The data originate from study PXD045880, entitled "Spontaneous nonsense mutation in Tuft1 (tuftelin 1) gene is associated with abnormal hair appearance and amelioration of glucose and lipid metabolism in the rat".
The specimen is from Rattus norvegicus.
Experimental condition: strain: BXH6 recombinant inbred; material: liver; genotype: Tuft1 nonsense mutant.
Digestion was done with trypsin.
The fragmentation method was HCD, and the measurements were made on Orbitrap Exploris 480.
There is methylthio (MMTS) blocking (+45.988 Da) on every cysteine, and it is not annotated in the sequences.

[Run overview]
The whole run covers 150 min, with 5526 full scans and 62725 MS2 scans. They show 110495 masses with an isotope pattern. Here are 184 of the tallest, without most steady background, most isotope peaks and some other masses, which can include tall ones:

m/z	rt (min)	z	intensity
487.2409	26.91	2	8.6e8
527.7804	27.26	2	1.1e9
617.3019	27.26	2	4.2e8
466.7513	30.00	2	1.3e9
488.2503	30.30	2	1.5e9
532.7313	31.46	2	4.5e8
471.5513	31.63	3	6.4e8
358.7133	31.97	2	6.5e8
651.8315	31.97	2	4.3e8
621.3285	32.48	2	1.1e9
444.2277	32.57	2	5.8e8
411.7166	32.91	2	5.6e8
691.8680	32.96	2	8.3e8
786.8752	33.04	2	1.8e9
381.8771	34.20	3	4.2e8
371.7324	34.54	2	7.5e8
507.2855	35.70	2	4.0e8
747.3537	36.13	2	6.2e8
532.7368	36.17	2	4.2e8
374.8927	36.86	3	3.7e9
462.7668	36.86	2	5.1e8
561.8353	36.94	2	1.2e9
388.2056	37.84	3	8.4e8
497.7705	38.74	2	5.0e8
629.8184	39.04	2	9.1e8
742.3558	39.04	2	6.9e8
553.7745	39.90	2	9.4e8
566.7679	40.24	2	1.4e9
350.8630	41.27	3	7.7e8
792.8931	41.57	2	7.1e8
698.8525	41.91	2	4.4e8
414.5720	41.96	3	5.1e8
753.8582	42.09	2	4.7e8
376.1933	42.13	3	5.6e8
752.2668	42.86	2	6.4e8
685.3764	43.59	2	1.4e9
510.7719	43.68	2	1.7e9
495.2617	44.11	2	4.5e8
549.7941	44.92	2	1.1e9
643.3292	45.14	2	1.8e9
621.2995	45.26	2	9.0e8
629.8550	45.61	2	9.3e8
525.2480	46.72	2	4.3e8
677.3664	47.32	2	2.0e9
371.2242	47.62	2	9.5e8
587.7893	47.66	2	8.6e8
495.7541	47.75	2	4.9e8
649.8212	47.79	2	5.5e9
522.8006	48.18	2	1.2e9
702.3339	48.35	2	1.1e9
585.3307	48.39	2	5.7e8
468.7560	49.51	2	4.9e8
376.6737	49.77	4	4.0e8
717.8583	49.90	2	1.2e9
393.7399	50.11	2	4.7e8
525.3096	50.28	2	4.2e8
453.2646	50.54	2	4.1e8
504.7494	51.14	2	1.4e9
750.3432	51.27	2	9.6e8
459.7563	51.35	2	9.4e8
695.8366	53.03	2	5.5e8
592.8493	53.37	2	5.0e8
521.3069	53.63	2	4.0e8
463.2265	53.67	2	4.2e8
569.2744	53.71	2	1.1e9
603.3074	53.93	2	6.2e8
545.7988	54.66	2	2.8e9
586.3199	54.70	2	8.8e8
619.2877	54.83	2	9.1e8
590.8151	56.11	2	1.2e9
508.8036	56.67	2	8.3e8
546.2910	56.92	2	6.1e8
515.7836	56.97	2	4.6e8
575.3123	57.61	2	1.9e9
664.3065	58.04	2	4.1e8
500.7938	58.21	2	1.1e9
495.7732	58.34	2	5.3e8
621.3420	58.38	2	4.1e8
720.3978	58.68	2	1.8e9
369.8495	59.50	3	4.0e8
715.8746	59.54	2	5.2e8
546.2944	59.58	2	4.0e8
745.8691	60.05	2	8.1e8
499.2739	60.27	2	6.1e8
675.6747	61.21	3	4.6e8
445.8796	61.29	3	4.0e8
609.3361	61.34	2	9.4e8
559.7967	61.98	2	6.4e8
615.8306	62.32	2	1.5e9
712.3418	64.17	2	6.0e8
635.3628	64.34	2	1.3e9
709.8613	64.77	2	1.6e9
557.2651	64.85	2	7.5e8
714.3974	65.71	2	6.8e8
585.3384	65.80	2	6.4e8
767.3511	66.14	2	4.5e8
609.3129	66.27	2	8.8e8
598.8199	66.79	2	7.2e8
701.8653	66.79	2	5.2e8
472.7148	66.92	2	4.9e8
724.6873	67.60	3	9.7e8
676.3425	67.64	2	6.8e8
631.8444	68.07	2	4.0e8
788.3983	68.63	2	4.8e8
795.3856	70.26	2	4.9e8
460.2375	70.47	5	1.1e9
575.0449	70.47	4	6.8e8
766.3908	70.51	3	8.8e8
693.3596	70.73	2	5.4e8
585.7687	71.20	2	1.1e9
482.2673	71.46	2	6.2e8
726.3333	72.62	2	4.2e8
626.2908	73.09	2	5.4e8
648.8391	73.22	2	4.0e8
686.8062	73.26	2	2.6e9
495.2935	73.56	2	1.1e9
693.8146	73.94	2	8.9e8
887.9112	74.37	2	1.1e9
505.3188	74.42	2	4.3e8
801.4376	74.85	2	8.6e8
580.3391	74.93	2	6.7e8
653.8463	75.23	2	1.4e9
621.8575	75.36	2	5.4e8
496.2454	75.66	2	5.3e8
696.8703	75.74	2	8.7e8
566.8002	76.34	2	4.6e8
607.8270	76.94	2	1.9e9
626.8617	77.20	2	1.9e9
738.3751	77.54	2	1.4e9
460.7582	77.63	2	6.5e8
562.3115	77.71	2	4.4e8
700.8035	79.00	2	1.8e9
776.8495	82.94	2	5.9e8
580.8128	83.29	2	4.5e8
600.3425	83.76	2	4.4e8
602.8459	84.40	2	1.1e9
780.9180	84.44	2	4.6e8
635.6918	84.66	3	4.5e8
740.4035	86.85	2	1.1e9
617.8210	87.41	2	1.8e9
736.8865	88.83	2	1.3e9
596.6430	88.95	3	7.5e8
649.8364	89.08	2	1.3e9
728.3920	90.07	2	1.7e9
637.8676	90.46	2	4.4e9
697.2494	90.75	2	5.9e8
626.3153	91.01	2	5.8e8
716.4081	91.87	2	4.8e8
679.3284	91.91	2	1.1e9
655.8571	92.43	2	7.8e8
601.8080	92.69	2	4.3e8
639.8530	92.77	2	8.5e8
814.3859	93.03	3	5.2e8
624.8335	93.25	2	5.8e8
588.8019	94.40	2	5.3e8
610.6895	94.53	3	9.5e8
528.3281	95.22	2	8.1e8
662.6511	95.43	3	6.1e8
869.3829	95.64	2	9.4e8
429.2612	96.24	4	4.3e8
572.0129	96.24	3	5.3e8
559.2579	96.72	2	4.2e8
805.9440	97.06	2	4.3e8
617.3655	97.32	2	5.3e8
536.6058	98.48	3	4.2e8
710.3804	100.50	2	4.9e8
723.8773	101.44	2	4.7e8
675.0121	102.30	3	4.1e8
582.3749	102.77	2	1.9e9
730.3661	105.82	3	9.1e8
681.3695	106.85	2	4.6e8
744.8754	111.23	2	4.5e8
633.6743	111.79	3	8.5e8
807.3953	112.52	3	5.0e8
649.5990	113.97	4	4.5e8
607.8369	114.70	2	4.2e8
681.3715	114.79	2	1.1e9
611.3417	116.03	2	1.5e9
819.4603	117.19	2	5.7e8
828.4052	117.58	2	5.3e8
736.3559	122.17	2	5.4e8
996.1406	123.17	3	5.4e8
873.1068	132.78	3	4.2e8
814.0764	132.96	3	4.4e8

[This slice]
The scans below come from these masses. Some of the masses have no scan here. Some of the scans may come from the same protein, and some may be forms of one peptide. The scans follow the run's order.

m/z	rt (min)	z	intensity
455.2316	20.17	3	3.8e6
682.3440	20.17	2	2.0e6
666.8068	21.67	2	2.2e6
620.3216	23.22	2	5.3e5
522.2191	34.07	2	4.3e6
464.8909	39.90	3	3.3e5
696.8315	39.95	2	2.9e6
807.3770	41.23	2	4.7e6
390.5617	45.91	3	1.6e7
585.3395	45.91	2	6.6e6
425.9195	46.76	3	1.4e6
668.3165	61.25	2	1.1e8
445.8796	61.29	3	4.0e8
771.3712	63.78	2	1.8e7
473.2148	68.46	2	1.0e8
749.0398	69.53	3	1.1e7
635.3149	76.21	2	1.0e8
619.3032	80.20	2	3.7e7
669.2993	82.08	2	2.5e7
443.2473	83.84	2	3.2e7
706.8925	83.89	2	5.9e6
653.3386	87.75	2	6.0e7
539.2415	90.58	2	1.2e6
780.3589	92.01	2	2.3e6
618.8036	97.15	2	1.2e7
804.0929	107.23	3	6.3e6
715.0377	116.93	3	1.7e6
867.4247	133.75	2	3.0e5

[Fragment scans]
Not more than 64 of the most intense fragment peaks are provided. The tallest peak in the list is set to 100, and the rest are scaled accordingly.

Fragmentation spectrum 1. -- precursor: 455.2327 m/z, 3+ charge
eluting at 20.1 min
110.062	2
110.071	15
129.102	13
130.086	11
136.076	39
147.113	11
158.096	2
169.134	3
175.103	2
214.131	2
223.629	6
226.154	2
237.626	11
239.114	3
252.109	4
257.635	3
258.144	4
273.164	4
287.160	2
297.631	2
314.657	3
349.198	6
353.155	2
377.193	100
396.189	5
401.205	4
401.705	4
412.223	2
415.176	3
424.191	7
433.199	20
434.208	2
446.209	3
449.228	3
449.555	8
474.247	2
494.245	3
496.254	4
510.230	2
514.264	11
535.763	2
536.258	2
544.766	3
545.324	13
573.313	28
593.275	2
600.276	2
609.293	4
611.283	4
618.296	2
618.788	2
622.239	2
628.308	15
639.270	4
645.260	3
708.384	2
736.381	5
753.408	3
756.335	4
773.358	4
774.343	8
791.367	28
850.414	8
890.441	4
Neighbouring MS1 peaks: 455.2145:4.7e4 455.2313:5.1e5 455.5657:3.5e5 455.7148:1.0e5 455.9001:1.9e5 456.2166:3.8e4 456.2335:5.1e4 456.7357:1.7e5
What each peak is: y1 at 147.113; y4 at 514.264; y4^2 at 257.635; y5 at 628.308; y5^2 at 314.657; y6 at 791.367; y6^2 at 396.189; y7 at 890.441; b2 at 214.131; b3 at 377.193; b4 at 474.247; b4^2 at 237.626; b5 at 573.313; b5^2 at 287.160; b6 at 736.381; b7 at 850.414; b8^2 at 494.245; b9^2 at 544.766; b10^2 at 609.293; y1-H2O at 129.102; y1-NH3 at 130.086; y2-H2O at 258.144; y4-H2O at 496.254; y5-NH3 at 611.283; y6-H2O at 773.358; y6-NH3 at 774.343; b9-H2O^2 at 535.763; b9-NH3^2 at 536.258; b10-H2O^2 at 600.276; a3 at 349.198; a5 at 545.324; a6 at 708.384; p-H2O^3 at 449.228; p-NH3^3 at 449.555; internal-HT at 239.114; internal-NH at 252.109; internal-NHT at 353.155; internal-YNH at 415.176; immonium H at 110.071; immonium Y at 136.076
Match: RGYPVYNHTEK [almost certain, 99%]
Source protein: Glycine N-acyltransferase-like protein (Glyatl1, B1H250)

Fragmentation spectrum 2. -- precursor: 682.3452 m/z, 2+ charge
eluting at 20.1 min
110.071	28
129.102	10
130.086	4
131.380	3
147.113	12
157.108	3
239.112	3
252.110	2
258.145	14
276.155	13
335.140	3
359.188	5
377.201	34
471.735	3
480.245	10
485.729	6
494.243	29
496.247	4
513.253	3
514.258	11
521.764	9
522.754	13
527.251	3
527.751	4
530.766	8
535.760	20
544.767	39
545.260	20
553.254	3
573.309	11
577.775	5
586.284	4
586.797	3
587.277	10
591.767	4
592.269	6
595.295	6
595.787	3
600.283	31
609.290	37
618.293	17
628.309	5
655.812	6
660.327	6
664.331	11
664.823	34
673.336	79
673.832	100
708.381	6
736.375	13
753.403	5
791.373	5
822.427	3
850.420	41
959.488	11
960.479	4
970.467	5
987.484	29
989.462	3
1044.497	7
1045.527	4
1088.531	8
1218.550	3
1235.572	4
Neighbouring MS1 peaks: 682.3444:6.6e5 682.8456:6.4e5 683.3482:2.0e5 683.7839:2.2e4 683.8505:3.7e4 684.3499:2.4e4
The same neutral mass as scan 1, in a different charge state and at about the same time. Shared peaks include that scan's b7, b8^2, b9^2, b10^2, y1, y4, y5 and y6.
What each peak is: y1 at 147.113; y2 at 276.155; y4 at 514.258; y5 at 628.309; y6 at 791.373; b3 at 377.201; b5 at 573.309; b6 at 736.375; b7 at 850.420; b8 at 987.484; b8^2 at 494.243; b9 at 1088.531; b9^2 at 544.767; b10^2 at 609.290; y1-H2O at 129.102; y1-NH3 at 130.086; y2-H2O at 258.145; y4-H2O at 496.247; y10-H2O^2 at 595.295; y10-NH3^2 at 595.787; b3-H2O at 359.188; b8-NH3 at 970.467; b8-NH3^2 at 485.729; b9-H2O^2 at 535.760; b10-H2O^2 at 600.283; a6 at 708.381; a7 at 822.427; a8 at 959.488; p-H2O^2 at 673.336; p-NH3^2 at 673.832; internal-HT at 239.112; internal-NH at 252.110; immonium H at 110.071
Match: RGYPVYNHTEK [almost certain, 99%]
Source protein: Glycine N-acyltransferase-like protein (Glyatl1, B1H250)

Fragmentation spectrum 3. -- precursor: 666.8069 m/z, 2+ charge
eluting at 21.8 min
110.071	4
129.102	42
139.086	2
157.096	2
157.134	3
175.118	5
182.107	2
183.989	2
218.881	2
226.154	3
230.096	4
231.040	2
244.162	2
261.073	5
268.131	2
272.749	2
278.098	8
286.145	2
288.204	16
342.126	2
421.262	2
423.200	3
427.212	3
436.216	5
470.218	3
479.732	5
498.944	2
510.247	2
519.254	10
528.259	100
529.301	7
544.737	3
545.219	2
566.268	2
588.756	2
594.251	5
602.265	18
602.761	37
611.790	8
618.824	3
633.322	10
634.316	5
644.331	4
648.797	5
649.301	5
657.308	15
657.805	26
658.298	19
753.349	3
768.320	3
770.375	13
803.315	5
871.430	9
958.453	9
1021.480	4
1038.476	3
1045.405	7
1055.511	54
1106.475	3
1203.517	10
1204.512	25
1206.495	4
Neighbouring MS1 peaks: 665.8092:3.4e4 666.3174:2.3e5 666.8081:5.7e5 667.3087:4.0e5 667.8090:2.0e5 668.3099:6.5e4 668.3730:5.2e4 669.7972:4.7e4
What each peak is: y1 at 175.118; y2 at 288.204; y5 at 633.322; y6 at 770.375; y7 at 871.430; y7^2 at 436.216; y8 at 958.453; y8^2 at 479.732; y9 at 1055.511; y9^2 at 528.259; y10 at 1204.512; y10^2 at 602.761; b2 at 278.098; b9 at 1045.405; y6-NH3 at 753.349; y7-H2O^2 at 427.212; y9-NH3 at 1038.476; y9-H2O^2 at 519.254; y10-NH3^2 at 594.251; b2-NH3 at 261.073; b5-H2O at 545.219; p-H2O^2 at 657.805; p-NH3^2 at 658.298; internal-PSTH at 423.200; immonium H at 110.071
Match: KCPSTHSEELR [almost certain, 99%]
Source protein: Glutamate--cysteine ligase regulatory subunit (Gclm, P48508)

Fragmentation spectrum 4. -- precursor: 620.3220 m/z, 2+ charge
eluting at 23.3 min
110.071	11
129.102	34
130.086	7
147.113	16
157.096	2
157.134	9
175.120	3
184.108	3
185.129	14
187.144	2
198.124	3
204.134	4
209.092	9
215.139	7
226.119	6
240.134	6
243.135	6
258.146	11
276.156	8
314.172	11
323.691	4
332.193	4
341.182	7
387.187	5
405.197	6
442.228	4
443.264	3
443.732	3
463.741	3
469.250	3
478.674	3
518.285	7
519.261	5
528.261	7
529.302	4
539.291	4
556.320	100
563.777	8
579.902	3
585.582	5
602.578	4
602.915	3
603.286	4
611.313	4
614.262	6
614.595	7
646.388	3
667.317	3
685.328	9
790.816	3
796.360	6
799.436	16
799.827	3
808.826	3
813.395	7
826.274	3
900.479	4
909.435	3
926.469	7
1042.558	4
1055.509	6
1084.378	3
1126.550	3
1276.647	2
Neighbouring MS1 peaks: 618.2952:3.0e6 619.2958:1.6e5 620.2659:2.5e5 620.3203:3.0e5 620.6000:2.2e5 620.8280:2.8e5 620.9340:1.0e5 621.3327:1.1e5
What each peak is: y1 at 147.113; y2 at 204.134; y3 at 332.193; y4 at 469.250; y6 at 685.328; y7 at 813.395; y8 at 926.469; y8^2 at 463.741; y9 at 1055.509; y9^2 at 528.261; y10 at 1126.550; y10^2 at 563.777; b2 at 185.129; b3 at 314.172; y1-H2O at 129.102; y1-NH3 at 130.086; y6-H2O at 667.317; y7-NH3 at 796.360; y8-NH3 at 909.435; y9-H2O^2 at 519.261; a2 at 157.134; p-H2O^2 at 611.313; internal-AELQ at 442.228; immonium H at 110.071
Match: LAELQTDHQGK [almost certain, 99%]
Source protein: dipeptidyl-peptidase IV (Dpp9, A0A8I6GBE0)

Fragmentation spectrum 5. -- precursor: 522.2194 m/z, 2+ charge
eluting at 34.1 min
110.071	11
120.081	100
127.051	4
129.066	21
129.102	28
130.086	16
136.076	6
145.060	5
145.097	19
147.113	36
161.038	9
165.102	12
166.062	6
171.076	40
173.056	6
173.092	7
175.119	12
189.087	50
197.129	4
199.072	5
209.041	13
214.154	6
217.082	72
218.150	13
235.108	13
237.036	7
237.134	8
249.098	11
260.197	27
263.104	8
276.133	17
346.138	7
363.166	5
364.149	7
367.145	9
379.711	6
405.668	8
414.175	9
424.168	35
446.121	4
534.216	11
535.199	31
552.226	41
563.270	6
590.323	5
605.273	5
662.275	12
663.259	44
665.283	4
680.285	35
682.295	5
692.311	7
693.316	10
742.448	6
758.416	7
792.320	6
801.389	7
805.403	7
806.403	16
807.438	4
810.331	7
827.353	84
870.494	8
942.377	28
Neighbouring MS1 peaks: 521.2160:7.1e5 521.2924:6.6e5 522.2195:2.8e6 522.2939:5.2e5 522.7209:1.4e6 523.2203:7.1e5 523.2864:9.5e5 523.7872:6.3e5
What each peak is: y1 at 147.113; y2 at 218.150; y3 at 367.145; y4 at 424.168; y5 at 552.226; y6 at 680.285; y7 at 827.353; y8 at 942.377; b2 at 217.082; b3 at 364.149; y1-H2O at 129.102; y1-NH3 at 130.086; y5-NH3 at 535.199; y6-NH3 at 663.259; y7-NH3 at 810.331; y7-NH3^2 at 405.668; b2-H2O at 199.072; b3-H2O at 346.138; a2 at 189.087; internal-DF-CO at 235.108; internal-DF at 263.104; internal-FQ at 276.133; immonium F at 120.081
Match: TDFQQGCAK [almost certain, 99%]
Source protein: Persulfide dioxygenase ETHE1, mitochondrial (Ethe1, A6J903)

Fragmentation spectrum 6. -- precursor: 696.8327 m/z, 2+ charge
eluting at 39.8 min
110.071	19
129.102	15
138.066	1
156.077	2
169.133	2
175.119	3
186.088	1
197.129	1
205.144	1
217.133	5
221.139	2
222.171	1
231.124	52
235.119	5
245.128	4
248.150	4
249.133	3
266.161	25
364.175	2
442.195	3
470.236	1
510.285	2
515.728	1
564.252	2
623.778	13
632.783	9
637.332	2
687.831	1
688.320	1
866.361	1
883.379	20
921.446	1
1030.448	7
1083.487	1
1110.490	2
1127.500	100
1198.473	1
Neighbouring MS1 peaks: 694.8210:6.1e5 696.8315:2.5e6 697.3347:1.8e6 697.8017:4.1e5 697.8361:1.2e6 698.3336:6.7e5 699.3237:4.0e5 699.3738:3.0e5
What each peak is: y1 at 175.119; y5 at 637.332; y7 at 883.379; y7^2 at 442.195; y8 at 1030.448; y8^2 at 515.728; y9 at 1127.500; y9^2 at 564.252; y10^2 at 632.783; b2 at 266.161; b4 at 510.285; y7-NH3 at 866.361; y10-H2O^2 at 623.778; b2-H2O at 248.150; b2-NH3 at 249.133; p-H2O^2 at 687.831; p-NH3^2 at 688.320; internal-PF-CO at 217.133; internal-HP at 235.119; internal-PF at 245.128; immonium H at 110.071
Match: KHPFPCPTTYR [almost certain, 99%]
Source protein: NADPH--cytochrome P450 reductase (Por, P00388)

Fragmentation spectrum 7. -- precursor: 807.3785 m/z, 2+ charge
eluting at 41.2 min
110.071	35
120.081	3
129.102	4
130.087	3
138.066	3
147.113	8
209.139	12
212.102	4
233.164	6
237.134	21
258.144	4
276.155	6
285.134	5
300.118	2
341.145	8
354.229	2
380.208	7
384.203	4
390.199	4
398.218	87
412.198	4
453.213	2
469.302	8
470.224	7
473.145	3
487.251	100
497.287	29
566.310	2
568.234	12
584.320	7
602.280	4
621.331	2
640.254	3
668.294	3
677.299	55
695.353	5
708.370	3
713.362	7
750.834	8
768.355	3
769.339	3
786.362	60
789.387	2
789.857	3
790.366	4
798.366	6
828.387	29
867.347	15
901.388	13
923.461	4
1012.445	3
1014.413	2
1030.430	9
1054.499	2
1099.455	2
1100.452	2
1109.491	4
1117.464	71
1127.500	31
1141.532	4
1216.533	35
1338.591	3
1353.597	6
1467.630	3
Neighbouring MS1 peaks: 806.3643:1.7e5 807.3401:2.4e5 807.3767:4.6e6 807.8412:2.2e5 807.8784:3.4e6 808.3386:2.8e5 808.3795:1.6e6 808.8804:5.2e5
What each peak is: y1 at 147.113; y2 at 276.155; y3 at 390.199; y4 at 487.251; y5 at 602.280; y7 at 786.362; y8 at 901.388; y9 at 1030.430; y10 at 1117.464; y11 at 1216.533; y12 at 1353.597; y12^2 at 677.299; y13^2 at 750.834; b3 at 398.218; b4 at 497.287; b5 at 584.320; b6 at 713.362; b7 at 828.387; b10 at 1127.500; b12 at 1338.591; b13 at 1467.630; y1-H2O at 129.102; y1-NH3 at 130.087; y2-H2O at 258.144; y4-NH3 at 470.224; y7-H2O at 768.355; y7-NH3 at 769.339; y10-H2O at 1099.455; y12-H2O^2 at 668.294; b3-H2O at 380.208; b5-H2O at 566.310; b6-H2O at 695.353; b10-H2O at 1109.491; a2 at 233.164; p-H2O^2 at 798.366; internal-HV-CO at 209.139; internal-PN at 212.102; internal-HV at 237.134; internal-FH at 285.134; internal-DPS at 300.118; internal-PNE at 341.145; internal-FHV at 384.203; internal-PSDPNE at 640.254; immonium H at 110.071; immonium F at 120.081; y10-H2O 13C at 1100.452
Match: LFHVSEDPSDPNEK [almost certain, 99%]
Source protein: Glycogen debranching enzyme (Agl, A6HVA9)

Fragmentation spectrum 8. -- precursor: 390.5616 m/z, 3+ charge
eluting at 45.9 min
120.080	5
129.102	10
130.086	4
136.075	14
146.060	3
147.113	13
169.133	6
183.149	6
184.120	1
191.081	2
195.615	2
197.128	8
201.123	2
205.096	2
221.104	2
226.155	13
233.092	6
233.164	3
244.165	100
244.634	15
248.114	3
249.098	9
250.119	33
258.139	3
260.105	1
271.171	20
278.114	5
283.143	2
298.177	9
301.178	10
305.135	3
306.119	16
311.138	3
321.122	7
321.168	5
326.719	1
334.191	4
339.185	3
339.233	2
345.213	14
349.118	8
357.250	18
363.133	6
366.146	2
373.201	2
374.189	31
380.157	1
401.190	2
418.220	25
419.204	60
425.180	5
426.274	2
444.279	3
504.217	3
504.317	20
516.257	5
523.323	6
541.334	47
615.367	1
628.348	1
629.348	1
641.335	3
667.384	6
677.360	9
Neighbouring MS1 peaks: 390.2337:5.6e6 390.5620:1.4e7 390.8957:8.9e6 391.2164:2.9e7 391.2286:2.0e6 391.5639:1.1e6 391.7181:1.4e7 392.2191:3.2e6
What each peak is: y1 at 147.113; y2 at 244.165; y3 at 345.213; y4 at 444.279; y5 at 541.334; y5^2 at 271.171; b2 at 249.098; b3 at 306.119; b4 at 419.204; b5 at 516.257; y1-H2O at 129.102; y1-NH3 at 130.086; y2-H2O at 226.155; y4-H2O at 426.274; y5-H2O at 523.323; b4-H2O at 401.190; b5-NH3^2 at 250.119; a2 at 221.104; internal-PV-CO at 169.133; internal-PV at 197.128; internal-VT at 201.123; internal-PVT at 298.177
Match: [Gln->pyro-Glu]-QHGIPIPVTPK [almost certain, 99%]
Source protein: Argininosuccinate synthase (Ass1, P09034)

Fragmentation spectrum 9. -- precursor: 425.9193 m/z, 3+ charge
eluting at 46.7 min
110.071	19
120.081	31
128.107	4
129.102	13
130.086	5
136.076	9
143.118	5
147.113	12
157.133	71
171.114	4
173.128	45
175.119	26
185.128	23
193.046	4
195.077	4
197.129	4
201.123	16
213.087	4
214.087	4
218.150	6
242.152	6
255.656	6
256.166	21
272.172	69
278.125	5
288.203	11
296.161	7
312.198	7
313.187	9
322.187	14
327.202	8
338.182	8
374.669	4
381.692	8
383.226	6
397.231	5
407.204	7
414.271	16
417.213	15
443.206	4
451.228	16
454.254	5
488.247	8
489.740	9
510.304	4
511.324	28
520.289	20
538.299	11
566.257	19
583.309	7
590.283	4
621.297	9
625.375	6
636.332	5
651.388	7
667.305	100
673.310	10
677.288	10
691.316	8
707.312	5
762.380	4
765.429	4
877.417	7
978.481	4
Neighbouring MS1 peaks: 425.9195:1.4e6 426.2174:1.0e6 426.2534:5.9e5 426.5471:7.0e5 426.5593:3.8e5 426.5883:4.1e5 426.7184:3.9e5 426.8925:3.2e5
What each peak is: y1 at 147.113; y2 at 218.150; y4 at 414.271; y5 at 511.324; y5^2 at 256.166; y6^2 at 313.187; b2 at 201.123; b3 at 338.182; b5 at 538.299; b6 at 651.388; b7 at 765.429; y1-H2O at 129.102; y1-NH3 at 130.086; b4-H2O at 407.204; b5-H2O at 520.289; a2 at 173.128; a5 at 510.304; immonium H at 110.071
Match: SLHSIINPPVAK [almost certain, 99%]
Source protein: Ribosome-releasing factor 2, mitochondrial (Gfm2, Q5BJP6)

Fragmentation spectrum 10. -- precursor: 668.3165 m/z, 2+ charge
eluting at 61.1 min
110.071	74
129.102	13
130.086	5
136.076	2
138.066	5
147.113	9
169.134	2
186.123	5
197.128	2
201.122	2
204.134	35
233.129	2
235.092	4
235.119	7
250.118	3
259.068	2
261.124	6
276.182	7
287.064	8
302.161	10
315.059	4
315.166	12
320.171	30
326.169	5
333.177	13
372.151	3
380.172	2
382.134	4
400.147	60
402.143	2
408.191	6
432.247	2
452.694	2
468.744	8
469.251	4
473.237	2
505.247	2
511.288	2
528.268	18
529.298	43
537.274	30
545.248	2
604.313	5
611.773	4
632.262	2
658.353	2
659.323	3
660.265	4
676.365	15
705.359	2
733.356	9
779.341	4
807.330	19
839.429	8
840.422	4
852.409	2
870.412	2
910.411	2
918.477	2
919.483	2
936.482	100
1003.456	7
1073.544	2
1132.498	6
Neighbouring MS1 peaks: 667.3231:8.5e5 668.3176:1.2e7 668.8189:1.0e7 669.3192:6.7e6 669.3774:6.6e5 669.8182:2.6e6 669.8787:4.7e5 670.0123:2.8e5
What each peak is: y1 at 147.113; y2 at 204.134; y3 at 333.177; y4 at 432.247; y5 at 529.298; y6 at 676.365; y7 at 839.429; y8 at 936.482; y8^2 at 468.744; y9 at 1073.544; y9^2 at 537.274; y10^2 at 611.773; b3 at 400.147; b5 at 660.265; b6 at 807.330; b7^2 at 452.694; b8 at 1003.456; b9 at 1132.498; y1-H2O at 129.102; y1-NH3 at 130.086; y2-H2O at 186.123; y3-H2O at 315.166; y5-H2O at 511.288; y6-H2O at 658.353; y8-H2O at 918.477; y9-H2O^2 at 528.268; b3-H2O at 382.134; a2 at 235.092; a3 at 372.151; a6 at 779.341; internal-PV-CO at 169.134; internal-PV at 197.128; internal-PY-CO at 233.129; internal-HP at 235.119; internal-CH-CO at 259.068; internal-PY at 261.124; internal-CH at 287.064; internal-PVE at 326.169; internal-PYF at 408.191; internal-FPVE at 473.237; internal-PYFP at 505.247; internal-HPYF at 545.248; internal-PYFPV at 604.313; internal-PYFPVE at 733.356; immonium H at 110.071; immonium Y at 136.076; y8-H2O 13C at 919.483
Match: LCHPYFPVEGK [almost certain, 99%]
Source protein: Bile acid-CoA:amino acid N-acyltransferase (Baat, Q63276)

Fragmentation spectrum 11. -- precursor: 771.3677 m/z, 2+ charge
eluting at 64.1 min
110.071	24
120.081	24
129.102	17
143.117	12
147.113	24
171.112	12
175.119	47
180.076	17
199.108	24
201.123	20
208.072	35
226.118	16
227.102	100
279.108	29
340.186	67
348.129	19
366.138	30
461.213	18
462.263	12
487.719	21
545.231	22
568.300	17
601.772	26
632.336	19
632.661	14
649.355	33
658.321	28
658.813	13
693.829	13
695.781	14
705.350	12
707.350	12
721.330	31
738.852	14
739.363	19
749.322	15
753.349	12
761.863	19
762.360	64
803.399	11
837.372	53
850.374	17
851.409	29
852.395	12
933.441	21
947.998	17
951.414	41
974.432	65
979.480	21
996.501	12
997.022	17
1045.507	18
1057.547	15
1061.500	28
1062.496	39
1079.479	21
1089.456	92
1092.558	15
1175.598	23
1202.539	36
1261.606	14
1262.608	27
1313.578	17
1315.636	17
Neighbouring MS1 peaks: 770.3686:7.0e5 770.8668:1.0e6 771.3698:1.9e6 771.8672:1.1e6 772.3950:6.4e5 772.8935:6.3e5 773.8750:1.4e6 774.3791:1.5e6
What each peak is: y1 at 175.119; y4 at 462.263; y7 at 851.409; y8 at 979.480; y9 at 1092.558; b8 at 951.414; y10-CH4SO at 1175.598; b5-H2O at 545.231; p-CH4SO^2 at 739.363; p-H2O^2 at 762.360
Match: SSQM[Oxidation]LQM[Oxidation]LESSLR [highly likely, 90%]
Source protein: Glycine N-acyltransferase-like protein (Glyatl1, B1H250)

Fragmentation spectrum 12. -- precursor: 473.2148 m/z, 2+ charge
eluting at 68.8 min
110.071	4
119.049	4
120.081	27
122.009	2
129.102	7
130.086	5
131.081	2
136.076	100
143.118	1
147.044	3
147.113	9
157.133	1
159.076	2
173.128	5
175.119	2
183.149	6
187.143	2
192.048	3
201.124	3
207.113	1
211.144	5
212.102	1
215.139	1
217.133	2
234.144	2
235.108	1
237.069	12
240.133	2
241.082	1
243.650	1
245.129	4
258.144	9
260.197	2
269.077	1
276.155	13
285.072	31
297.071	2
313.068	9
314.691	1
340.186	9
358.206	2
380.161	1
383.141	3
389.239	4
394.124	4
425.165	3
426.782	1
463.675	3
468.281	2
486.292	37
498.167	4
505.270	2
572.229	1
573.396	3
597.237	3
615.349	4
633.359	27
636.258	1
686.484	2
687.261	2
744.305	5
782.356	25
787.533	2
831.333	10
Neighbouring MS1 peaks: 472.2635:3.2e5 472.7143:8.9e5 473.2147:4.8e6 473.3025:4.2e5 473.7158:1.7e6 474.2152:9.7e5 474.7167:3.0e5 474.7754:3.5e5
What each peak is: y1 at 147.113; y2 at 276.155; y3 at 389.239; y4 at 486.292; y4^2 at 243.650; y5 at 633.359; y6 at 782.356; b2 at 313.068; y1-H2O at 129.102; y1-NH3 at 130.086; y2-H2O at 258.144; y4-H2O at 468.281; y5-H2O at 615.349; a2 at 285.072; internal-PI-CO at 183.149; internal-PI at 211.144; internal-FP-CO at 217.133; internal-FP at 245.129; internal-CF-CO at 269.077; internal-CF at 297.071; internal-PIE at 340.186; internal-CFP at 394.124; immonium F at 120.081; immonium Y at 136.076
Match: YCFPIEK [almost certain, 99%]
Source protein: Bile acid-CoA:amino acid N-acyltransferase (Baat, Q63276)

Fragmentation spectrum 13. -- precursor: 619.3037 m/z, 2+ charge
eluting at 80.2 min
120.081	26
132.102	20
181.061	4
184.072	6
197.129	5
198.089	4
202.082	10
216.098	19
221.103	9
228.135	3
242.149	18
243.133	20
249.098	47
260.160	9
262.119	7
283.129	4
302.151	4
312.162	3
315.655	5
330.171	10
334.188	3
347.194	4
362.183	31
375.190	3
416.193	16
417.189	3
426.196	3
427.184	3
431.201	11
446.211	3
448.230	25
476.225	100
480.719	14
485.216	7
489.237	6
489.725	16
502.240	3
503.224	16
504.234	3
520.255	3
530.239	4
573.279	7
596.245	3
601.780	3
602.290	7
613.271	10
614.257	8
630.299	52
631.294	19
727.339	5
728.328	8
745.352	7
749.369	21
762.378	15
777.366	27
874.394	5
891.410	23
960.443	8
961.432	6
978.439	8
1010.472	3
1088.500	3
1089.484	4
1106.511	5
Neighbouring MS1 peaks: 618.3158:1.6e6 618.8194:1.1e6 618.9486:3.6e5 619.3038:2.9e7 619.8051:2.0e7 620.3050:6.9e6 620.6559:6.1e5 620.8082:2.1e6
What each peak is: y1 at 132.102; y2 at 260.160; y3 at 347.194; y7 at 762.378; b2 at 249.098; b3 at 362.183; b4 at 476.225; b5 at 573.279; b6 at 630.299; b6^2 at 315.655; b7 at 777.366; b8 at 891.410; b8^2 at 446.211; b9 at 978.439; b9^2 at 489.725; b10 at 1106.511; y2-H2O at 242.149; y2-NH3 at 243.133; y7-NH3 at 745.352; b6-NH3 at 613.271; b9-H2O^2 at 480.719; b10-H2O at 1088.500; b10-NH3 at 1089.484; a2 at 221.103; a3 at 334.188; a4 at 448.230; a7 at 749.369; internal-NS-H2O at 184.072; internal-SQ-H2O at 198.089; internal-NS at 202.082; internal-SQ at 216.098; internal-LN at 228.135; internal-FN at 262.119; internal-PGF at 302.151; internal-NPGF at 416.193; internal-PGFNS at 503.224; immonium F at 120.081
Match: [Gln->pyro-Glu]-QHLNPGFNSQL [almost certain, 99%]
Source protein: Bile acid-CoA:amino acid N-acyltransferase (Baat, Q63276)

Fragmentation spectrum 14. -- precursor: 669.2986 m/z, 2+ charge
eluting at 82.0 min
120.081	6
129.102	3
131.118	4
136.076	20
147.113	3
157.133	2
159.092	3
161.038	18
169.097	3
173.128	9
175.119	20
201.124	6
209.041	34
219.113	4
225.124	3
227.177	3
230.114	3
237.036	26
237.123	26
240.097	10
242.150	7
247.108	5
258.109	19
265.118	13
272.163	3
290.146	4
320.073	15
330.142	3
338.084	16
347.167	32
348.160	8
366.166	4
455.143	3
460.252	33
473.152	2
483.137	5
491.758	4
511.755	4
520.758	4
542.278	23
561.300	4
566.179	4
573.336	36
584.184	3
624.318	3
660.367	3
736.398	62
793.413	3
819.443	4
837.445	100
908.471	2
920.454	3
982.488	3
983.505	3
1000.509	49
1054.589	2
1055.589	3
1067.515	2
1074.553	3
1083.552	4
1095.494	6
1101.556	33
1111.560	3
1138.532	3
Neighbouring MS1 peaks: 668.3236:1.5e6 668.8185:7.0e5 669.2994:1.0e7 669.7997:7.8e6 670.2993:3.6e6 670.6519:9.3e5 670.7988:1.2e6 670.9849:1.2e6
What each peak is: y1 at 175.119; y2 at 290.146; y3 at 347.167; y4 at 460.252; y5 at 573.336; y6 at 736.398; y7 at 837.445; y8 at 1000.509; y9 at 1101.556; b2 at 237.036; b3 at 338.084; y3-NH3 at 330.142; y7-H2O at 819.443; y8-H2O^2 at 491.758; y9-H2O at 1083.552; y9-H2O^2 at 542.278; b3-H2O at 320.073; b4-H2O at 483.137; b5-H2O at 584.184; a2 at 209.041; internal-LL at 227.177; internal-TY-CO at 237.123; internal-TY-H2O at 247.108; internal-TY at 265.118; internal-TYT at 366.166; immonium Y at 136.076
Match: SCTYTYLLGDR [almost certain, 99%]
Source protein: Persulfide dioxygenase ETHE1, mitochondrial (Ethe1, A6J903)

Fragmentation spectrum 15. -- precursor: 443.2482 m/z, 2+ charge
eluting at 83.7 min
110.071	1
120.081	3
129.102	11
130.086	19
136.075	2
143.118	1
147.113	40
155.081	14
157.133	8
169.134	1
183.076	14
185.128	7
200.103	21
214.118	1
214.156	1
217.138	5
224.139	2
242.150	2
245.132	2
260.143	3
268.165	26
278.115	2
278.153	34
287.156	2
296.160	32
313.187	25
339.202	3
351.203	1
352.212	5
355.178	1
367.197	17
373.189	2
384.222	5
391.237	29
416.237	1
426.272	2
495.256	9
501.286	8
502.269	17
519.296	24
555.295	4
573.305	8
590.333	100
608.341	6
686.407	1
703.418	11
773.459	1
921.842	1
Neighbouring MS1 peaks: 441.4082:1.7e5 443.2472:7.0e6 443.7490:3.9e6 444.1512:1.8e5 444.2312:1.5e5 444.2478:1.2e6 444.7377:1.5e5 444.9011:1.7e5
What each peak is: y1 at 147.113; y2 at 278.153; y3 at 391.237; y4 at 519.296; y5 at 590.333; y6 at 703.418; y6^2 at 352.212; b2 at 183.076; b3 at 296.160; b4 at 367.197; b5 at 495.256; b6 at 608.341; y1-H2O at 129.102; y1-NH3 at 130.086; y2-H2O at 260.143; y4-H2O at 501.286; y4-NH3 at 502.269; y5-NH3 at 573.305; y5-NH3^2 at 287.156; a2 at 155.081; a3 at 268.165; a4 at 339.202; internal-AI-CO at 157.133; internal-AI at 185.128; internal-AQ at 200.103; internal-QL-CO at 214.156; internal-LM-CO at 217.138; internal-QL at 242.150; internal-LM at 245.132; internal-IAQ at 313.187; internal-QLM at 373.189; internal-AIAQ at 384.222; internal-IAQL at 426.272
Match: [Gln->pyro-Glu]-QAIAQLMK [almost certain, 99%]
Source protein: Bile acid-CoA:amino acid N-acyltransferase (Baat, Q63276)

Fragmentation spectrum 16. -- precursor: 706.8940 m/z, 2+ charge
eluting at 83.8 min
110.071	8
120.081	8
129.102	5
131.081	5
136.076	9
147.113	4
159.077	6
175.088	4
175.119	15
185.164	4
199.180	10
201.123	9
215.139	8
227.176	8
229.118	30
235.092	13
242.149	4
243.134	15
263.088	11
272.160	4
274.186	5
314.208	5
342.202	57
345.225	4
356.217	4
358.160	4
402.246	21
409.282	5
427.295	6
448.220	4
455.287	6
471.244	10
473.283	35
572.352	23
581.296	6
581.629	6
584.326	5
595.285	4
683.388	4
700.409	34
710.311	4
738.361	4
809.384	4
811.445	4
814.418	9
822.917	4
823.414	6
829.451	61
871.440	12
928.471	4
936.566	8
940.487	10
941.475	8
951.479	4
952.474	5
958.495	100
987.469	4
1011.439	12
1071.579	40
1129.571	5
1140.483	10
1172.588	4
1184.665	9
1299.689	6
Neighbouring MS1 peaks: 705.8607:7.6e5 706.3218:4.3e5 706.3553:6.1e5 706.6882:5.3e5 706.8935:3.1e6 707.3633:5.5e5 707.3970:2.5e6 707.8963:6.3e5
What each peak is: y1 at 175.119; y2 at 274.186; y3 at 345.225; y4 at 402.246; y5 at 473.283; y6 at 572.352; y7 at 700.409; y8 at 829.451; y9 at 958.495; y10 at 1071.579; y11 at 1184.665; y12 at 1299.689; b2 at 229.118; b3 at 342.202; b4 at 455.287; b5 at 584.326; y7-NH3 at 683.388; y8-H2O at 811.445; y9-NH3 at 941.475; b7-H2O at 823.414; a2 at 201.123; a3 at 314.208; internal-LL-CO at 199.180; internal-LE-CO at 215.139; internal-LL at 227.176; internal-LE at 243.134; internal-LLE at 356.217; internal-DLLE at 471.244
Match: LDLLEEQVAGAVR [almost certain, 99%]
Source protein: Elastin microfibril interfacer 1 (Emilin1, A0A8I6AGS7)

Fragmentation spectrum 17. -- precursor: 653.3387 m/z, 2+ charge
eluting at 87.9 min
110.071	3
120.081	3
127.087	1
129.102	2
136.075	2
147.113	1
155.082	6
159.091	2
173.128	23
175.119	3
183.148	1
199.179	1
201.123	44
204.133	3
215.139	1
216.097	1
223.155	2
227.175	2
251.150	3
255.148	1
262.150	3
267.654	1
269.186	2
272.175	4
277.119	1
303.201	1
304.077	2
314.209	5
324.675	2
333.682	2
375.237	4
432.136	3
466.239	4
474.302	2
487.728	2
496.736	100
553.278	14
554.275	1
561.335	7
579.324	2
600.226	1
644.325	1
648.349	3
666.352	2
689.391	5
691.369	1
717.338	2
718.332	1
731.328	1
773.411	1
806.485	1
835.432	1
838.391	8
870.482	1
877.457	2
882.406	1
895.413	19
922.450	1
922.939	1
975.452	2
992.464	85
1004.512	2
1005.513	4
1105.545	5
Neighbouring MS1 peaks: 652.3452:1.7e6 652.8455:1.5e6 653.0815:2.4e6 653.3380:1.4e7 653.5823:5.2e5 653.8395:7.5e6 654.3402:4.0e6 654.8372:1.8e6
What each peak is: y1 at 175.119; y2 at 262.150; y3 at 375.237; y4 at 474.302; y5 at 561.335; y6 at 689.391; y7 at 838.391; y8 at 895.413; y9 at 992.464; y9^2 at 496.736; y10 at 1105.545; y10^2 at 553.278; b2 at 201.123; b3 at 314.209; y9-H2O^2 at 487.728; a2 at 173.128; p-H2O^2 at 644.325; internal-PG-CO at 127.087; internal-PG at 155.082; internal-LL-CO at 199.179; internal-QS at 216.097; internal-LL at 227.175; internal-PGC at 304.077; internal-PGCQ at 432.136
Match: SLLPGCQSVISR [almost certain, 99%]
Source protein: Persulfide dioxygenase ETHE1, mitochondrial (Ethe1, A6J903)

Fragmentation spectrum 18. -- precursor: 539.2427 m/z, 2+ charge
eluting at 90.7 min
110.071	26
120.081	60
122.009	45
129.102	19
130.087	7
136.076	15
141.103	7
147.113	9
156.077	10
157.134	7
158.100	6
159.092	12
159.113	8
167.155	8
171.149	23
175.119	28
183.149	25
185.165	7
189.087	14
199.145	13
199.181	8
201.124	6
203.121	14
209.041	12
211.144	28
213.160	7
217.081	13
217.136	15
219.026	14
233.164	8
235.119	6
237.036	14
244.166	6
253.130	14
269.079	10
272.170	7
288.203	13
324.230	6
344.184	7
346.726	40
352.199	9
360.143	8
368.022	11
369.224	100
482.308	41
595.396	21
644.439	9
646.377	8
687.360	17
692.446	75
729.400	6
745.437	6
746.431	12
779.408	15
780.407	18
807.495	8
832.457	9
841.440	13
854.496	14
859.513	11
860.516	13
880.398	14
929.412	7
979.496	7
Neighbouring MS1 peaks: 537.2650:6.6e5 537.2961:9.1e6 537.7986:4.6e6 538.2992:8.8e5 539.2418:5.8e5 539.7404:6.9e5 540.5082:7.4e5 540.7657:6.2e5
What each peak is: y1 at 175.119; y2 at 272.170; y3 at 369.224; y4 at 482.308; y5 at 595.396; y6 at 692.446; y6^2 at 346.726; y7 at 841.440; b2 at 237.036; y3-NH3 at 352.199; b2-H2O at 219.026; b3-H2O at 368.022; a1 at 122.009; a2 at 209.041; internal-PL-CO at 183.149; internal-PL at 211.144; internal-PLL at 324.230; internal-CPL at 360.143
Match: CSCPLLPPR [almost certain, 99%]
Source protein: Elastin microfibril interfacer 1 (Emilin1, A0A8I6AGS7)

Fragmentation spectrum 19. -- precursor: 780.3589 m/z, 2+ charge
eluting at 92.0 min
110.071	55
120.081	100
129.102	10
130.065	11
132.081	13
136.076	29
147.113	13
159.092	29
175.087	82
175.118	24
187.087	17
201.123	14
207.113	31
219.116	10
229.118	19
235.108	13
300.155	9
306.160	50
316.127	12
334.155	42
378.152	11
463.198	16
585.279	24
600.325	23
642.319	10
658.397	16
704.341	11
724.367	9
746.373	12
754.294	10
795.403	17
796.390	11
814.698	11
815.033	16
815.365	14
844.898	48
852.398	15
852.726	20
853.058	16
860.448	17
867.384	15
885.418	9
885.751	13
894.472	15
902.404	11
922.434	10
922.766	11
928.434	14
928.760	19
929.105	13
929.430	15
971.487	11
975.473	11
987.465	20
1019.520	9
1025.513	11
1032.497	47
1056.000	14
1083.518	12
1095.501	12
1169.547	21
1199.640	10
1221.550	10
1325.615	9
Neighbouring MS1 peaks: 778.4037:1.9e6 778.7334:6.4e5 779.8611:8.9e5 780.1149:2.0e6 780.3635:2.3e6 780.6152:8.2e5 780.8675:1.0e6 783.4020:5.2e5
What each peak is: y1 at 147.113; y5 at 724.367; y6 at 795.403; y7 at 894.472; y8 at 1025.513; y11 at 1325.615; b2 at 235.108; y1-H2O at 129.102; a2 at 207.113; immonium F at 120.081; immonium Y at 136.076; immonium W at 159.092
Match: SFDGQMVAYWEVK [highly likely, 90%]
Source protein: Phosphatidylcholine transfer protein (Pctp, P53809)

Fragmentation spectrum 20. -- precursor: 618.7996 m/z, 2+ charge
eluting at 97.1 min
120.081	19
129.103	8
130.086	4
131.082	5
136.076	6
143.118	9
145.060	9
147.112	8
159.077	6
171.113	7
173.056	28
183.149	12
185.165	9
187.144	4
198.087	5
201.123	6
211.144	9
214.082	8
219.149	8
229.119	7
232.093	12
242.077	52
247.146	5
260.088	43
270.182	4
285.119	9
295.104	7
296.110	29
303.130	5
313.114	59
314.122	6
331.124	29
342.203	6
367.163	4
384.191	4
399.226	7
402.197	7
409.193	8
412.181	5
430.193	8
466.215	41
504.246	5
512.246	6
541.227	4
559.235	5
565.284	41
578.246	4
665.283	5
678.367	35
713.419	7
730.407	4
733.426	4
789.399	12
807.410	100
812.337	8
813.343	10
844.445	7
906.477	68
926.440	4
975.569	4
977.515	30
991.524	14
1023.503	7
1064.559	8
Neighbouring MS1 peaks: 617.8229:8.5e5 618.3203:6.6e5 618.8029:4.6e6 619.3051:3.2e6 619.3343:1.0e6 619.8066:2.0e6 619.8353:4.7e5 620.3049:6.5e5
What each peak is: y1 at 147.112; y2 at 296.110; y3 at 409.193; y4 at 466.215; y5 at 565.284; y6 at 678.367; y7 at 807.410; y8 at 906.477; y9 at 977.515; b2 at 173.056; b3 at 260.088; b4 at 331.124; b5 at 430.193; b6 at 559.235; y1-H2O at 129.103; y1-NH3 at 130.086; y7-H2O at 789.399; b3-H2O at 242.077; b4-H2O at 313.114; b5-H2O at 412.181; b6-H2O at 541.227; a2 at 145.060; a3 at 232.093; a4 at 303.130; a5 at 402.197; internal-SA-CO at 131.082; internal-AV-CO at 143.118; internal-SA at 159.077; internal-AV at 171.113; internal-VE-CO at 201.123; internal-VE at 229.119; internal-IVG at 270.182; internal-VEI at 342.203; internal-EIVG at 399.226
Match: DGSAVEIVGLCK [almost certain, 99%]
Source protein: Glycogen debranching enzyme (Agl, A6HVA9)

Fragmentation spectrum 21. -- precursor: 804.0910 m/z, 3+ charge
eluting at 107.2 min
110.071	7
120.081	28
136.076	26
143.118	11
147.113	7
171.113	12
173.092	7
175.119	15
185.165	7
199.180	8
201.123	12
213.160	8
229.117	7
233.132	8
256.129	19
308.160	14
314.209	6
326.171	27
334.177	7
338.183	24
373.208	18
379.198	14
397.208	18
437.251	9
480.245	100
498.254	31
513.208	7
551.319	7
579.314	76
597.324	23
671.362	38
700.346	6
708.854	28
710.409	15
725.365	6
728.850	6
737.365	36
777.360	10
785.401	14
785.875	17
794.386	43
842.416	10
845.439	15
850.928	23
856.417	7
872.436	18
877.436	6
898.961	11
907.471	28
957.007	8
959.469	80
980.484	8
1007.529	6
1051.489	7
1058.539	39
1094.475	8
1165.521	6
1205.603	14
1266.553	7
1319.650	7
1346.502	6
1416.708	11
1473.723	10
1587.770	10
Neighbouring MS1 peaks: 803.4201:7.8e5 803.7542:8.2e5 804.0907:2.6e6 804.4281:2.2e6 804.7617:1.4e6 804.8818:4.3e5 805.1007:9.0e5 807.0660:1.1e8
What each peak is: y1 at 175.119; y2 at 338.183; y3 at 437.251; y5 at 671.362; y6 at 785.401; y7 at 872.436; y8 at 959.469; y9 at 1058.539; y10 at 1205.603; y11 at 1319.650; y12 at 1416.708; y12^2 at 708.854; y13 at 1473.723; y13^2 at 737.365; y14 at 1587.770; y14^2 at 794.386; y15^2 at 850.928; y16^2 at 907.471; y17^2 at 957.007; y18^2 at 1007.529; b3 at 326.171; b4 at 397.208; b5 at 498.254; b6 at 597.324; b7 at 710.409; y12-NH3^2 at 700.346; y13-NH3^2 at 728.850; y14-NH3^2 at 785.875; y15-NH3^2 at 842.416; y16-NH3^2 at 898.961; b3-H2O at 308.160; b4-H2O at 379.198; b6-H2O at 579.314; internal-TA at 173.092; internal-VL-CO at 185.165; internal-TV at 201.123; internal-VL at 213.160; internal-TVL at 314.209; internal-FVS at 334.177; internal-TATV at 373.208; immonium H at 110.071; immonium F at 120.081; immonium Y at 136.076
Match: [Gln->pyro-Glu]-QITATVLINGPNFVSSNPHVYR [almost certain, 99%]
Source protein: Bile acid-CoA:amino acid N-acyltransferase (Baat, Q63276)

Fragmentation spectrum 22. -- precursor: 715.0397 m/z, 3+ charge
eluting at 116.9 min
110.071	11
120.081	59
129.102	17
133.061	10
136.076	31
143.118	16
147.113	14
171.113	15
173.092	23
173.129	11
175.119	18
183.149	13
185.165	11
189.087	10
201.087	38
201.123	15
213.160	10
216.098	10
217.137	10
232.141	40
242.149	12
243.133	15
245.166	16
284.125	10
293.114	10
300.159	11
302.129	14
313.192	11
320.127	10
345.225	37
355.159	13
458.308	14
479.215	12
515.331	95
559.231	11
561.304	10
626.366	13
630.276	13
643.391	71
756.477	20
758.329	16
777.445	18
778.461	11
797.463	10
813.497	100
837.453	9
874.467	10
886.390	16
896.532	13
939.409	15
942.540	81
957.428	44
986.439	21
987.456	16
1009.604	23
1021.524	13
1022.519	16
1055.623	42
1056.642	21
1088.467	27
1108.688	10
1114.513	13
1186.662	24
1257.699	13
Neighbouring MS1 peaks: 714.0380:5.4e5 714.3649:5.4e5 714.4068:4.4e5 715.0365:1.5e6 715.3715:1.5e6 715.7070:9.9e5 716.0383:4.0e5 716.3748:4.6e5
What each peak is: y1 at 175.119; y2 at 232.141; y3 at 345.225; y4 at 458.308; y5 at 515.331; y6 at 643.391; y7 at 756.477; y8 at 813.497; y9 at 942.540; y10 at 1055.623; y11 at 1186.662; y12 at 1257.699; b2 at 201.087; b6 at 559.231; b7 at 630.276; b8 at 758.329; b9 at 886.390; b10 at 957.428; b11 at 1088.467; y6-NH3 at 626.366; b3-H2O at 284.125; b4-H2O at 355.159; b10-H2O at 939.409; a2 at 173.092; internal-GL-CO at 143.118; internal-GL at 171.113; internal-LQ at 242.149; internal-LE at 243.133
Match: AETAGEAQQAMLEGLQGILGR [highly likely, 90%]
Source protein: Elastin microfibril interfacer 1 (Emilin1, A0A8I6AGS7)

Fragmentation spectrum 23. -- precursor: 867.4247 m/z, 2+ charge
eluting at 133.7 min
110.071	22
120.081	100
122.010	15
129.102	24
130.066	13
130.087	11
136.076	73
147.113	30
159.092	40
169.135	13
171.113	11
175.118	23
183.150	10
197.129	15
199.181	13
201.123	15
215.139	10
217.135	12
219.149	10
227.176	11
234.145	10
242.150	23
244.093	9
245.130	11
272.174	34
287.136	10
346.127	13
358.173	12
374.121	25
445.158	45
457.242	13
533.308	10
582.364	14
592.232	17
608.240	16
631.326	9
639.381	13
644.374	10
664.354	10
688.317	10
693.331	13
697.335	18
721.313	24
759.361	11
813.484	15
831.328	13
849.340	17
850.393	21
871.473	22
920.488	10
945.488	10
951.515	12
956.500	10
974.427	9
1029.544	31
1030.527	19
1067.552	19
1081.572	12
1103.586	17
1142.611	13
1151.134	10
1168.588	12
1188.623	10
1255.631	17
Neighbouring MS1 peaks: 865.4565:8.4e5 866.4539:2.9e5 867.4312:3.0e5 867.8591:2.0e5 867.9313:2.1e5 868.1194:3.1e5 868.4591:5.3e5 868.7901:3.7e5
What each peak is: y1 at 147.113; y7 at 871.473; y9 at 1029.544; y10 at 1142.611; b3 at 374.121; b4 at 445.158; b5 at 592.232; y1-H2O at 129.102; y1-NH3 at 130.087; a3 at 346.127; immonium F at 120.081; immonium W at 159.092
Match: [Gln->pyro-Glu]-QCLAFLGTPDVINWK [highly likely, 90%]
Source protein: Glycine N-acyltransferase-like protein (Glyatl1, B1H250)

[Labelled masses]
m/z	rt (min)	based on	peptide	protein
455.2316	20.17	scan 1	RGYPVYNHTEK	Glyatl1
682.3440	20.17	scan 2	RGYPVYNHTEK	Glyatl1
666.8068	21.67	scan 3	KCPSTHSEELR	Gclm
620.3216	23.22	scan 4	LAELQTDHQGK	Dpp9
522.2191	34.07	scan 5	TDFQQGCAK	Ethe1
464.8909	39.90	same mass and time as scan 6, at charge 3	KHPFPCPTTYR	Por
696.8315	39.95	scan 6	KHPFPCPTTYR	Por
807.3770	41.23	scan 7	LFHVSEDPSDPNEK	Agl
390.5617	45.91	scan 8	[Gln->pyro-Glu]-QHGIPIPVTPK	Ass1
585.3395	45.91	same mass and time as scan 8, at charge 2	[Gln->pyro-Glu]-QHGIPIPVTPK	Ass1
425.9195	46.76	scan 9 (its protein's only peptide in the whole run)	SLHSIINPPVAK	Gfm2 (rests on one peptide)
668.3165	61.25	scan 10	LCHPYFPVEGK	Baat
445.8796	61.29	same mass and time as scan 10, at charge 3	LCHPYFPVEGK	Baat
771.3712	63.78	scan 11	SSQM[Oxidation]LQM[Oxidation]LESSLR	Glyatl1
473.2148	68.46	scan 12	YCFPIEK	Baat
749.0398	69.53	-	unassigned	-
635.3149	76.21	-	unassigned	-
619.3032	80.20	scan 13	[Gln->pyro-Glu]-QHLNPGFNSQL	Baat
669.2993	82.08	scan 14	SCTYTYLLGDR	Ethe1
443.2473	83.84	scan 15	[Gln->pyro-Glu]-QAIAQLMK	Baat
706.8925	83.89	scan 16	LDLLEEQVAGAVR	Emilin1
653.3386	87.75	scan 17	SLLPGCQSVISR	Ethe1
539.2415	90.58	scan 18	CSCPLLPPR	Emilin1
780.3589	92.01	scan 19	SFDGQMVAYWEVK	Pctp
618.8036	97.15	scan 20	DGSAVEIVGLCK	Agl
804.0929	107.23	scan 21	[Gln->pyro-Glu]-QITATVLINGPNFVSSNPHVYR	Baat
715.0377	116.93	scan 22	AETAGEAQQAMLEGLQGILGR	Emilin1
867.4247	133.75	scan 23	[Gln->pyro-Glu]-QCLAFLGTPDVINWK	Glyatl1

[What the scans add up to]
- Scans 1, 2, 11 and 23: 3 peptides of Glycine N-acyltransferase-like protein (Glyatl1, B1H250). These scans cover residues 6-18, 84-98 and 257-267 of its 296 residues.
- Scans 5, 14 and 17: 3 peptides of Persulfide dioxygenase ETHE1, mitochondrial (Ethe1, A6J903). These scans cover residues 33-43, 93-104 and 164-172 of its 254 residues.
- Scans 7 and 20: 2 peptides of Glycogen debranching enzyme (Agl, A6HVA9). These scans cover residues 1280-1291 and 1338-1351 of its 1532 residues.
- Scans 10, 12, 13, 15 and 21: 5 peptides of Bile acid-CoA:amino acid N-acyltransferase (Baat, Q63276). These scans cover residues 107-117, 250-271, 309-315, 339-346 and 410-420 of its 420 residues.
- Scans 16, 18 and 22: 3 peptides of Elastin microfibril interfacer 1 (Emilin1, A0A8I6AGS7). These scans cover residues 512-524, 569-589 and 650-658 of its 1064 residues.